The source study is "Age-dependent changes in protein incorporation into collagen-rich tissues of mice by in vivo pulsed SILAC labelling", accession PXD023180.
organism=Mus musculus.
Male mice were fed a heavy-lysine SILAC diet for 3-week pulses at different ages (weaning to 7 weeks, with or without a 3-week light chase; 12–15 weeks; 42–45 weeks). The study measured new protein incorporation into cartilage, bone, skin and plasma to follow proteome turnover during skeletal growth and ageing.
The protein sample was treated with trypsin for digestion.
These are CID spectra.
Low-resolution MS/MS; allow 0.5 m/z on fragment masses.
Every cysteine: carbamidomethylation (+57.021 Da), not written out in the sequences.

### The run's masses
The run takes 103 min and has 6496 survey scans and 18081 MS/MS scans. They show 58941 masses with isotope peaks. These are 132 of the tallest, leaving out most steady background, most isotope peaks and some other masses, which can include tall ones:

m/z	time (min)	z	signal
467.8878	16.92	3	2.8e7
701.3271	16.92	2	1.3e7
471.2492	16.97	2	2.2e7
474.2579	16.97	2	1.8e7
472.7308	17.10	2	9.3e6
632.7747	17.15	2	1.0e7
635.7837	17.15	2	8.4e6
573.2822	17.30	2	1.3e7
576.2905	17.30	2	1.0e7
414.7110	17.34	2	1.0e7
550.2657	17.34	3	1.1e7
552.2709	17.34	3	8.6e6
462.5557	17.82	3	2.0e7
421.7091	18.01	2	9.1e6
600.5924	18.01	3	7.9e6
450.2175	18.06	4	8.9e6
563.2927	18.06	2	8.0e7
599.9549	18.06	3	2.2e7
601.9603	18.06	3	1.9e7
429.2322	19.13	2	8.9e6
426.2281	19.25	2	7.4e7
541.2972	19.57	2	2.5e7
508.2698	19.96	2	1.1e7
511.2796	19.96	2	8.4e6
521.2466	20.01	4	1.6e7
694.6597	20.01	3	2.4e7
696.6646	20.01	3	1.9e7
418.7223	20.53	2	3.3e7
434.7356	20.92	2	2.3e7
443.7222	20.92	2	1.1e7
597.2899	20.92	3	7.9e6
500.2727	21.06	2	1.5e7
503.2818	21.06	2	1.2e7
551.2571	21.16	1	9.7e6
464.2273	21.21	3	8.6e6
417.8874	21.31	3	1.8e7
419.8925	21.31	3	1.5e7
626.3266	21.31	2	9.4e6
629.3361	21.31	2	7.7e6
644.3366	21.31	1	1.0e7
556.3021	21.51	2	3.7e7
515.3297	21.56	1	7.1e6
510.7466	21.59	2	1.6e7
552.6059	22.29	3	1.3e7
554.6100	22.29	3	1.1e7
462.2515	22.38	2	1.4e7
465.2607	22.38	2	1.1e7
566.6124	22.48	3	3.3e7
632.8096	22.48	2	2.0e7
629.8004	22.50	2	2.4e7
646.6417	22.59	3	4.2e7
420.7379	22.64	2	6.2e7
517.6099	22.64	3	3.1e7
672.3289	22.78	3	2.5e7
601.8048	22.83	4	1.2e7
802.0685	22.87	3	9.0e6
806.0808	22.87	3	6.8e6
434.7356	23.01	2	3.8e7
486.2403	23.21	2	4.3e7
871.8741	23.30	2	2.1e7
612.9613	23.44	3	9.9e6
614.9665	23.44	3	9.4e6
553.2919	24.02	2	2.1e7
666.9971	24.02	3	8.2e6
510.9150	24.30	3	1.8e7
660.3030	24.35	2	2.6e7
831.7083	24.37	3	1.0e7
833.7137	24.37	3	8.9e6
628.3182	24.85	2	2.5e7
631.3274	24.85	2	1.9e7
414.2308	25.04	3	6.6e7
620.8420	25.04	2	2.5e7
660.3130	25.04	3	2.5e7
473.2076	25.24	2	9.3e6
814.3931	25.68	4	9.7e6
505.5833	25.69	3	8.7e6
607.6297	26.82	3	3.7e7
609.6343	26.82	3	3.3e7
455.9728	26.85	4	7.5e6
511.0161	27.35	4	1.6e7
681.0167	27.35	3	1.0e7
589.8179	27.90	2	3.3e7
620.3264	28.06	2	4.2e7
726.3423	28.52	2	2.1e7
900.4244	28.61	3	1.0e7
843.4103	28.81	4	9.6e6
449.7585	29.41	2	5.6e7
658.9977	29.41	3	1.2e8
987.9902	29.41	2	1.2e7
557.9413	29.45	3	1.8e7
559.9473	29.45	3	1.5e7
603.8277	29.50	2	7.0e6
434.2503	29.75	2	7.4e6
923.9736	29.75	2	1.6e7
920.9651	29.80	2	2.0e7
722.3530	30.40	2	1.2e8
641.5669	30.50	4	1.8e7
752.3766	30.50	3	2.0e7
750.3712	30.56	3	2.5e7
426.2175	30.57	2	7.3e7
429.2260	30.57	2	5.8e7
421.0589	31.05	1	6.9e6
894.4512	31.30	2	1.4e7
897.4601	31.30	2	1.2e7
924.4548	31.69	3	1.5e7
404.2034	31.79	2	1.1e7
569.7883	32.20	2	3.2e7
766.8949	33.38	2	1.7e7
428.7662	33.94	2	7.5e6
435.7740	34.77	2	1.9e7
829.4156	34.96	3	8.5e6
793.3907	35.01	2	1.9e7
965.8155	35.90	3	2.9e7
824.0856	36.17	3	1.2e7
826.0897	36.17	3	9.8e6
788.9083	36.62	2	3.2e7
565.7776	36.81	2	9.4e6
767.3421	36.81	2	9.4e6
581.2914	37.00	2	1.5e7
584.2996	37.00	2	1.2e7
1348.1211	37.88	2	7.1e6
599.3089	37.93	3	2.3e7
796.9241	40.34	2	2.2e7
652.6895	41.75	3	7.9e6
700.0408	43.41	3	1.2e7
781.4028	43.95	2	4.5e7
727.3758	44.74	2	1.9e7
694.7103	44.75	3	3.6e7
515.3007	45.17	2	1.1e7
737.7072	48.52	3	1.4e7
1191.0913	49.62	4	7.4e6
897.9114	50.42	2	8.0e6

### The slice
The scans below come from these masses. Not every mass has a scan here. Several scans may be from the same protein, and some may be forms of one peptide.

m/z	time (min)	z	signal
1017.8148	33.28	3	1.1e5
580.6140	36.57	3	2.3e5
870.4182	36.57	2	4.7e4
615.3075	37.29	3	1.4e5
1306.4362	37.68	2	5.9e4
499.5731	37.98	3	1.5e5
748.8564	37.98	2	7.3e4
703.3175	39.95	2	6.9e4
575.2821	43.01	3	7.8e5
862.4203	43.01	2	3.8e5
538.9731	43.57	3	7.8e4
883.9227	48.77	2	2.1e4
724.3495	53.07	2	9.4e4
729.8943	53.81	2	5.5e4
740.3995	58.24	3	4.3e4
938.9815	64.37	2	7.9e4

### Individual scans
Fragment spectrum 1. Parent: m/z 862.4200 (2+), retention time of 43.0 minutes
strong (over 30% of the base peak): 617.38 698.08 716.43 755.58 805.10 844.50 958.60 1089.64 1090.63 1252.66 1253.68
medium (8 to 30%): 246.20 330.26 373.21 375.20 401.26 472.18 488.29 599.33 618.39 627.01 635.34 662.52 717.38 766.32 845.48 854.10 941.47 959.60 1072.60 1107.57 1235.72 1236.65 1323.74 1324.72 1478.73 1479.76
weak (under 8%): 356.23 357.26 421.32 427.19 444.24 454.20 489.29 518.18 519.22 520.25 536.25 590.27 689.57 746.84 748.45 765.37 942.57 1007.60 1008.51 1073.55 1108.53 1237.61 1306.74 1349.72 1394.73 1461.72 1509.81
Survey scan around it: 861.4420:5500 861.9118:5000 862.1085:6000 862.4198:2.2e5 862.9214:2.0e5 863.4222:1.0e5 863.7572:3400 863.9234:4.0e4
Marked peaks: 246.20 = y2 | 330.26 = b3 | 373.21 = a4 | 375.20 = y3 | 401.26 = b4 | 444.24 = a5 | 454.20 = b5-H2O | 472.18 = b5 | 488.29 = y4 | 489.29 = y4 isotope | 599.33 = y5-H2O | 617.38 = y5 | 618.39 = y5 isotope | 627.01 = y10++ | 635.34 = b6 | 662.52 = y11++ | 698.08 = y12++ | 716.43 = y6 | 717.38 = y6 isotope | 748.45 = b7-H2O | 755.58 = y13++ | 766.32 = b7 | 805.10 = y14++ | 844.50 = y7 | 845.48 = y7 isotope | 941.47 = y8-NH3 | 942.57 = y8-NH3 isotope | 958.60 = y8 | 959.60 = y8 isotope | 1008.51 = b9 | 1072.60 = y9-NH3 | 1073.55 = y9-NH3 isotope | 1089.64 = y9 | 1090.63 = y9 isotope | 1107.57 = b10 | 1108.53 = b10 isotope | 1235.72 = y10-NH3 | 1236.65 = b11 | 1237.61 = b11 isotope | 1252.66 = y10 | 1253.68 = y10 isotope | 1306.74 = y11-NH3 | 1323.74 = y11 | 1324.72 = y11 isotope | 1349.72 = b12 | 1394.73 = y12 | 1461.72 = b13-NH3 | 1478.73 = b13 | 1479.76 = b13 isotope | 1509.81 = y13
Best candidate: DVDAAYMNKVELEAR
Estimated confidence: 99%
Protein: Keratin, type II cytoskeletal 5 (Krt5, Q922U2) (or a close relative)

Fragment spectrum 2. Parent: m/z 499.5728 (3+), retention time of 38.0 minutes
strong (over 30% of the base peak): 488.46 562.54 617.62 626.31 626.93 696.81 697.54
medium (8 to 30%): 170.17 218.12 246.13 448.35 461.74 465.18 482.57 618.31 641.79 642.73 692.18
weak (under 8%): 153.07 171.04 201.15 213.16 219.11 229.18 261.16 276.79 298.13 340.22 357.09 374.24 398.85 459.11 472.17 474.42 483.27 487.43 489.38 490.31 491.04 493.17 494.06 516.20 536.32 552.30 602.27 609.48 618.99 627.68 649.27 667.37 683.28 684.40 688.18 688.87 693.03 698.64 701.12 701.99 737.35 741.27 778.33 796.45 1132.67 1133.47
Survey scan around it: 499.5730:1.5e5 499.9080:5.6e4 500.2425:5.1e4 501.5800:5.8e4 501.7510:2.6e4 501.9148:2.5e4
Marked peaks: 218.12 = a2 | 229.18 = b2-NH3 | 246.13 = b2 | 261.16 = y2 | 374.24 = b3 | 398.85 = y6++ | 448.35 = y7++ | 461.74 = y11+++ | 472.17 = b4-NH3 | 552.30 = y4 | 562.54 = y9++ | 602.27 = b5 | 617.62 = y10-H2O++ | 618.99 = b10++ | 626.31 = y10++ | 649.27 = y5-H2O | 667.37 = y5 | 692.18 = y11++ | 796.45 = y6
Best candidate: NMQDLVEDYKNK
Estimated confidence: 99%
Protein: Keratin, type II cytoskeletal 5 (Krt5, Q922U2) (or a close relative)

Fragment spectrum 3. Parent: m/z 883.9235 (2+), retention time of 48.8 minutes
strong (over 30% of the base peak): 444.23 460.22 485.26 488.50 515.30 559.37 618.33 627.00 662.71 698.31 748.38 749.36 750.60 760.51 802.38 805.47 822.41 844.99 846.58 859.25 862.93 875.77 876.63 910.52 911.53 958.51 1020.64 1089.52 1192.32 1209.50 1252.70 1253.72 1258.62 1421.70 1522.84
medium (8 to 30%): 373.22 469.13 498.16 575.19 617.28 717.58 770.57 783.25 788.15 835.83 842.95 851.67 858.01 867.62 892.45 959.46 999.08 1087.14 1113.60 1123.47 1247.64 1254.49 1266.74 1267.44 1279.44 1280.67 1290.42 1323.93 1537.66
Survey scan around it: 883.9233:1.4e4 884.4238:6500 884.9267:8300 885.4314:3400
Relative to scan 1, the neutral mass is about 43.01 Da heavier. Recurring here: that scan's y4, y5, y8, y9, y10, y10++, y11 and y11++. Moved by the same mass: that scan's b3 to 373.22, b4 to 444.23, b5 to 515.30, b11 to 1279.44.
Marked peaks: 373.22 = b3 | 444.23 = b4 | 488.50 = y4 | 515.30 = b5 | 617.28 = y5 | 627.00 = y10++ | 662.71 = y11++ | 958.51 = y8 | 959.46 = y8 isotope | 1089.52 = y9 | 1252.70 = y10 | 1253.72 = y10 isotope | 1279.44 = b11 | 1323.93 = y11
Best candidate: (carb)-DVDAAYMNKVELEAR
Estimated confidence: 85%
Protein: Keratin, type II cytoskeletal 5 (Krt5, Q922U2) (or a close relative)

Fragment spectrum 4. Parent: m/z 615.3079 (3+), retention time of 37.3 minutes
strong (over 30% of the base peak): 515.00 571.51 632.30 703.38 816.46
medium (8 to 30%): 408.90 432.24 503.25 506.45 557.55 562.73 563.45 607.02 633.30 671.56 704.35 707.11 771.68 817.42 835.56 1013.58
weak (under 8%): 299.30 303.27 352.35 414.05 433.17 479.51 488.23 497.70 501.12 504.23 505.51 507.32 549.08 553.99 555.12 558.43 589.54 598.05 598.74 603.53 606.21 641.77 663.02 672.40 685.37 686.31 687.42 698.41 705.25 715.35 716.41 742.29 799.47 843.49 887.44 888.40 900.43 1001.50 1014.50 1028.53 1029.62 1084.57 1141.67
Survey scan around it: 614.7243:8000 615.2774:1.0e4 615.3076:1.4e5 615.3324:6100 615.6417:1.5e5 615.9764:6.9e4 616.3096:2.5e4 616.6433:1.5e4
Marked peaks: 303.27 = y2 | 408.90 = y7++ | 432.24 = y3 | 433.17 = y3 isotope | 488.23 = b4 | 503.25 = y4 | 504.23 = y4 isotope | 515.00 = b9++ | 562.73 = b10-H2O++ or b10-NH3++ | 571.51 = b10++ | 607.02 = b11++ | 632.30 = y5 | 633.30 = y5 isotope | 671.56 = b12++ | 685.37 = y6-H2O | 703.38 = y6 | 704.35 = y6 isotope | 707.11 = b13++ | 715.35 = b6 | 771.68 = b14++ | 799.47 = y7-NH3 | 816.46 = y7 | 817.42 = y7 isotope | 835.56 = b15++ | 843.49 = b7 | 887.44 = y8 | 1001.50 = y9 | 1028.53 = b9 | 1029.62 = b9 isotope | 1141.67 = b10
Best candidate: KQCANLQNAIAEAEQR
Estimated confidence: 99%
Protein: Keratin, type II cytoskeletal 5 (Krt5, Q922U2) (or a close relative)

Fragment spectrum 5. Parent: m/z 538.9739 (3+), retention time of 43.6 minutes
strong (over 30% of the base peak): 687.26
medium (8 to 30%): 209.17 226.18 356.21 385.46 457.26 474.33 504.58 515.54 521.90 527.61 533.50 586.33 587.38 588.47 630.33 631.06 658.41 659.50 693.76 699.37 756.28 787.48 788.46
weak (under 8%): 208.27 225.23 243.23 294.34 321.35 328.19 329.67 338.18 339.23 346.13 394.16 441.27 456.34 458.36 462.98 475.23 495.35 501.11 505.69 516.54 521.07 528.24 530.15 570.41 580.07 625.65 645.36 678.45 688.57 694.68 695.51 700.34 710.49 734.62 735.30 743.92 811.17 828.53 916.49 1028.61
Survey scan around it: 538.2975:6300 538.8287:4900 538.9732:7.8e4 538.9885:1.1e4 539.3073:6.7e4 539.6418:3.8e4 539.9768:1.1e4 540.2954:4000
Marked peaks: 226.18 = b2-NH3 | 243.23 = b2 | 329.67 = y6++ | 356.21 = b3 | 385.46 = y7-H2O++ | 394.16 = y7++ | 457.26 = b4 | 458.36 = b4 isotope | 474.33 = y4 | 475.23 = y4 isotope | 515.54 = y9++ | 586.33 = b5 | 587.38 = y5 | 588.47 = y5 isotope | 630.33 = y11++ | 658.41 = y6 | 687.26 = y12++ | 699.37 = b6 or b12++ | 787.48 = y7 | 828.53 = b7 | 916.49 = y8 | 1028.61 = b9
Best candidate: NKLTELEEALQKAK
Estimated confidence: 99%
Protein: Keratin, type II cytoskeletal 5 (Krt5, Q922U2) (or a close relative)

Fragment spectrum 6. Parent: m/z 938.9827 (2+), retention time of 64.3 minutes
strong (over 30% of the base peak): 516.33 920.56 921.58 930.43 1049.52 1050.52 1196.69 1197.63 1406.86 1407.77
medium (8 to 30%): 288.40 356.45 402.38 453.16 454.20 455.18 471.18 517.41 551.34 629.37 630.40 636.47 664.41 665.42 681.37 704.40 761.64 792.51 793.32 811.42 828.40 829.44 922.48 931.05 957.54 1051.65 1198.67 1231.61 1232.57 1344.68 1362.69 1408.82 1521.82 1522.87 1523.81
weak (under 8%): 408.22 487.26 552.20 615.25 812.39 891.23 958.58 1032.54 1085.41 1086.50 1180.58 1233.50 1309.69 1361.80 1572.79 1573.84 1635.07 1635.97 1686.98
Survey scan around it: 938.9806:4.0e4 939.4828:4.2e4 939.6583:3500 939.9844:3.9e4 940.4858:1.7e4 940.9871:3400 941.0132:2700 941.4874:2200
Marked peaks: 288.40 = y2 | 402.38 = y3 | 453.16 = b4-H2O | 471.18 = b4 | 516.33 = y4 | 517.41 = y4 isotope | 551.34 = b5-NH3 | 552.20 = b5-NH3 isotope | 629.37 = y5 | 630.40 = y5 isotope | 664.41 = b6-NH3 | 665.42 = b6-NH3 isotope | 681.37 = b6 | 761.64 = y12++ | 792.51 = y6 | 811.42 = b7-NH3 | 812.39 = b7-NH3 isotope | 828.40 = b7 | 829.44 = b7 isotope | 920.56 = y7 | 930.43 = precursor-H2O++ | 957.54 = b8 | 958.58 = b8 isotope | 1032.54 = y8-NH3 | 1049.52 = y8 | 1050.52 = y8 isotope | 1196.69 = y9 | 1197.63 = y9 isotope | 1231.61 = b10-NH3 | 1232.57 = b10-NH3 isotope | 1309.69 = y10 | 1344.68 = b11-NH3 | 1361.80 = b11 | 1406.86 = y11 | 1407.77 = y11 isotope | 1521.82 = y12 | 1522.87 = y12 isotope | 1572.79 = b13-NH3 | 1573.84 = b13-NH3 isotope | 1635.07 = y13
Best candidate: QNLDPLFEQYINNLR
Estimated confidence: 99%
Protein: Keratin, type II cytoskeletal 5 (Krt5, Q922U2) (or a close relative)

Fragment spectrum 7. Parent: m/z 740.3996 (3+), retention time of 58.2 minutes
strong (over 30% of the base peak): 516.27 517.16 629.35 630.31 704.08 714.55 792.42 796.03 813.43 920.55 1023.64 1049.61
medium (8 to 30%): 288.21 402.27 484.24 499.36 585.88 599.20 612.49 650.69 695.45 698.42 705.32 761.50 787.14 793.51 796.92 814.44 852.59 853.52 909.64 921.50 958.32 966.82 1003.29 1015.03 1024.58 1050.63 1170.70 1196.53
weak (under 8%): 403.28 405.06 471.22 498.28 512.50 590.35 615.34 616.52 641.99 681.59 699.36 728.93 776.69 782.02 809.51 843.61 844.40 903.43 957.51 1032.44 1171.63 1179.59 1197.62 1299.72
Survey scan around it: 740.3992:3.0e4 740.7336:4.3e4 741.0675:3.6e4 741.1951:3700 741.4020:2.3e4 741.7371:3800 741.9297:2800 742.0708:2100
Compared with scan 6, this peptide measures about 342.23 Da heavier. Shared peaks include scan 6's y3, y4, y5, y6, y7, y8, y9 and y12++. Shifted by that mass: scan 6's b4 to 813.43 (b7 here), b7 to 1170.70 (b10 here), b8 to 1299.72 (b11 here).
Marked peaks: 288.21 = y2 | 402.27 = y3 | 403.28 = y3 isotope | 471.22 = b4 | 498.28 = y4-H2O | 499.36 = y4-NH3 | 512.50 = b9++ | 516.27 = y4 | 517.16 = y4 isotope | 585.88 = b10++ | 599.20 = y9++ | 629.35 = y5 | 630.31 = y5 isotope | 650.69 = b11++ | 698.42 = b6 | 699.36 = b6 isotope | 704.08 = y11++ | 714.55 = b12++ | 761.50 = y12++ | 787.14 = b13-H2O++ | 792.42 = y6 | 793.51 = y6 isotope | 796.03 = b13++ | 813.43 = b7 | 814.44 = b7 isotope | 843.61 = b14-H2O++ | 852.59 = b14++ | 903.43 = y7-NH3 | 909.64 = b15++ | 920.55 = y7 | 921.50 = y7 isotope | 957.51 = b16-H2O++ | 966.82 = b16++ | 1003.29 = y16++ | 1032.44 = y8-NH3 | 1049.61 = y8 | 1050.63 = y8 isotope | 1170.70 = b10 | 1171.63 = b10 isotope | 1179.59 = y9-NH3 | 1196.53 = y9 | 1197.62 = y9 isotope | 1299.72 = b11
Best candidate: TIKQNLDPLFEQYINNLR
Estimated confidence: 99%
Protein: Keratin, type II cytoskeletal 5 (Krt5, Q922U2) (or a close relative)

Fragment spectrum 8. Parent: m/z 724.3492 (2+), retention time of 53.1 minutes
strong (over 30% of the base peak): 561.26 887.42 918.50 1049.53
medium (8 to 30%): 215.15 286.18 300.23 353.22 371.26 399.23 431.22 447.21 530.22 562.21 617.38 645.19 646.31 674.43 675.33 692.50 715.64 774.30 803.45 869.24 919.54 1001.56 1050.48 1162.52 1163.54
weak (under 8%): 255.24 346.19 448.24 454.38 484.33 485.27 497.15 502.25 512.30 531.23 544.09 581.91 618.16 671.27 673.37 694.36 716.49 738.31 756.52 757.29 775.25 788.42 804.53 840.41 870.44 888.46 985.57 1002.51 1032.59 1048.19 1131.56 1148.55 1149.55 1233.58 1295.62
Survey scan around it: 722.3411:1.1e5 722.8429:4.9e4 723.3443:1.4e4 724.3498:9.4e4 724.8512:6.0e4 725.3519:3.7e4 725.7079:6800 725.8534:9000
Marked peaks: 215.15 = b2 | 286.18 = b3 | 300.23 = y2 | 371.26 = a4 | 399.23 = b4 | 447.21 = y3 | 448.24 = y3 isotope | 502.25 = a5 | 512.30 = b5-H2O | 530.22 = b5 | 531.23 = b5 isotope | 561.26 = y4 | 562.21 = y4 isotope | 581.91 = y9++ | 617.38 = y10++ or a6 | 645.19 = b6 | 674.43 = y5 | 675.33 = y5 isotope | 715.64 = precursor-H2O++ | 774.30 = b7 | 775.25 = b7 isotope | 803.45 = y6 | 804.53 = y6 isotope | 887.42 = b8 | 888.46 = b8 isotope | 918.50 = y7 | 919.54 = y7 isotope | 1001.56 = b9 | 1002.51 = b9 isotope | 1049.53 = y8 | 1050.48 = y8 isotope | 1131.56 = b10-NH3 | 1148.55 = b10 | 1149.55 = b10 isotope | 1162.52 = y9 | 1163.54 = y9 isotope | 1233.58 = y10 | 1295.62 = b11
Best candidate: VDALMDEINFM(ox)K(+6)
Estimated confidence: 99%
Protein: Keratin, type II cytoskeletal 5 (Krt5, Q922U2) (or a close relative)

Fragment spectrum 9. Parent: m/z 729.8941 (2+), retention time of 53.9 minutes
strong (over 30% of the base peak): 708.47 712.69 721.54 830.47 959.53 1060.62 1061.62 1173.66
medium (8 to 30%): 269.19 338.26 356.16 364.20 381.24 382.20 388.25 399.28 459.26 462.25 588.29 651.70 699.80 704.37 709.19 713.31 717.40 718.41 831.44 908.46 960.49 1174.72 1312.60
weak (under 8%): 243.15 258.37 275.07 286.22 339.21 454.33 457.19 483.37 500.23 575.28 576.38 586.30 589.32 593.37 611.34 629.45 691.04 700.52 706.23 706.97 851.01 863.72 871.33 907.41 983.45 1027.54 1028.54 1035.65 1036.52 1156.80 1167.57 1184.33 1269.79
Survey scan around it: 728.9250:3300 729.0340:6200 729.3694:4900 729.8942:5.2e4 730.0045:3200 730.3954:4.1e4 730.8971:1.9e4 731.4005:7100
Marked peaks: 269.19 = b2-NH3 | 275.07 = y2 | 286.22 = b2 | 381.24 = b3-H2O | 388.25 = y3 | 399.28 = b3 | 459.26 = y4 | 483.37 = b4-NH3 | 500.23 = b4 | 588.29 = y5 | 589.32 = y5 isotope | 611.34 = b5-H2O | 629.45 = b5 | 651.70 = y11++ | 717.40 = y6 | 718.41 = y6 isotope | 830.47 = y7 | 831.44 = y7 isotope | 871.33 = b7 | 959.53 = y8 | 960.49 = y8 isotope | 983.45 = b8-NH3 | 1060.62 = y9 | 1061.62 = y9 isotope | 1167.57 = b10-NH3 | 1173.66 = y10 | 1174.72 = y10 isotope | 1312.60 = b11
Best candidate: (carb)-NKLTELEEALQK
Estimated confidence: 85%
Protein: Keratin, type II cytoskeletal 5 (Krt5, Q922U2) (or a close relative)

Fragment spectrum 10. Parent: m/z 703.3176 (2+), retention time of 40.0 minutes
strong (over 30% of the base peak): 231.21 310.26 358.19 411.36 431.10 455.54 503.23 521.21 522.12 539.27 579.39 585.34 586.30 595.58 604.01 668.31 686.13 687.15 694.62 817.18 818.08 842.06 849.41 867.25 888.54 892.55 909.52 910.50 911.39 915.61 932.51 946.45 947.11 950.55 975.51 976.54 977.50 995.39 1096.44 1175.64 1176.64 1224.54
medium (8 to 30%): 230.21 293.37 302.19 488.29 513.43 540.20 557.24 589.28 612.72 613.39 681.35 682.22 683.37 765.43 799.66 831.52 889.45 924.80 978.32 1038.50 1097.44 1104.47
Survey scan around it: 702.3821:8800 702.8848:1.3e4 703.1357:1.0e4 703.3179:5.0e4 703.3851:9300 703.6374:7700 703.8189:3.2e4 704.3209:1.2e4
Marked peaks: 231.21 = b2 | 302.19 = b3 | 310.26 = y2 | 411.36 = y3 | 431.10 = b4 | 488.29 = y7++ | 539.27 = y4 | 540.20 = y4 isotope | 612.72 = b10++ | 694.62 = precursor-H2O++ | 867.25 = b7 | 888.54 = y6 | 889.45 = y6 isotope | 975.51 = y7 | 976.54 = y7 isotope | 995.39 = b8 | 1096.44 = b9 | 1097.44 = b9 isotope | 1104.47 = y8 | 1175.64 = y9 | 1224.54 = b10
Best candidate: TEAESWYQTKY
Estimated confidence: 99%
Protein: Keratin, type II cytoskeletal 5 (Krt5, Q922U2) (or a close relative)

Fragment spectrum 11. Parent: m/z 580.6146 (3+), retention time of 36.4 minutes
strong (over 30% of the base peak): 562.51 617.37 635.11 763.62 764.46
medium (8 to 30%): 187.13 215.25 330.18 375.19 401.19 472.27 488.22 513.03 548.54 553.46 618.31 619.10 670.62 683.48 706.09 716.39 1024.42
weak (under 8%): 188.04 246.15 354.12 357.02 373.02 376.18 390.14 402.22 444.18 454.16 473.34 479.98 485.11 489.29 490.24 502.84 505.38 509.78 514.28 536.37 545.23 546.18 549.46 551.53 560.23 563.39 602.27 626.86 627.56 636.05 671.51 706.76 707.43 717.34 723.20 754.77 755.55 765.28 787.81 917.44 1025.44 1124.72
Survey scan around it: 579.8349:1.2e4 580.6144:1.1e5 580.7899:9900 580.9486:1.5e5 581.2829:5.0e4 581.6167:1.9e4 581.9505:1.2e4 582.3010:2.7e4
Against scan 1, this peptide measures about 16.00 Da heavier. Recurring here: scan 1's b3, b4, b5, y2, y3, y4, y5 and y6. Moved by the same mass, divided by the ion's charge: that scan's b9 to 1024.42, y10++ to 635.11, y11++ to 670.62, y12++ to 706.09, y13++ to 763.62.
Marked peaks: 187.13 = a2 | 215.25 = b2 | 246.15 = y2 | 330.18 = b3 | 375.19 = y3 | 376.18 = y3 isotope | 401.19 = b4 | 402.22 = b4 isotope | 444.18 = a5 | 454.16 = b5-H2O | 472.27 = b5 | 473.34 = b5 isotope | 479.98 = y8++ | 488.22 = y4 | 489.29 = y4 isotope | 513.03 = b9++ | 553.46 = y9++ or b10-H2O++ | 562.51 = b10++ | 617.37 = y5 | 618.31 = y5 isotope | 635.11 = y10++ | 670.62 = y11++ | 683.48 = b12++ | 706.09 = y12++ | 716.39 = y6 | 717.34 = y6 isotope | 763.62 = y13++ | 1024.42 = b9 | 1025.44 = b9 isotope
Best candidate: DVDAAYM(ox)NKVELEAR
Estimated confidence: 99%
Protein: Keratin, type II cytoskeletal 5 (Krt5, Q922U2) (or a close relative)

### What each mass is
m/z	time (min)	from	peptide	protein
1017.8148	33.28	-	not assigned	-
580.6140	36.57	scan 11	DVDAAYM(ox)NKVELEAR	Krt5 (or a close relative)
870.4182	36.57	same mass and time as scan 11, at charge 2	DVDAAYM(ox)NKVELEAR	Krt5 (or a close relative)
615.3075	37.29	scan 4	KQCANLQNAIAEAEQR	Krt5 (or a close relative)
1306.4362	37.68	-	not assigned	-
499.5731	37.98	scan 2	NMQDLVEDYKNK	Krt5 (or a close relative)
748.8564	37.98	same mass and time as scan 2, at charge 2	NMQDLVEDYKNK	Krt5 (or a close relative)
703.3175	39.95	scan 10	TEAESWYQTKY	Krt5 (or a close relative)
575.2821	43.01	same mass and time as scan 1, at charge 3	DVDAAYMNKVELEAR	Krt5 (or a close relative)
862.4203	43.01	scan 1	DVDAAYMNKVELEAR	Krt5 (or a close relative)
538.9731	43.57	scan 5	NKLTELEEALQKAK	Krt5 (or a close relative)
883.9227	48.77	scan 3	(carb)-DVDAAYMNKVELEAR	Krt5 (or a close relative)
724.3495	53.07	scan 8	VDALMDEINFM(ox)K(+6)	Krt5 (or a close relative)
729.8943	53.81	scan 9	(carb)-NKLTELEEALQK	Krt5 (or a close relative)
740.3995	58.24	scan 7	TIKQNLDPLFEQYINNLR	Krt5 (or a close relative)
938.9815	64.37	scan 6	QNLDPLFEQYINNLR	Krt5 (or a close relative)

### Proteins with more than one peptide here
- Scans 1, 2, 3, 4, 5, 6, 7, 8, 9, 10 and 11: 9 peptides of Keratin, type II cytoskeletal 5 (Krt5, Q922U2). These scans cover residues 204-221, 240-251, 272-298, 349-359, 399-414 and 424-437 of its 580 residues.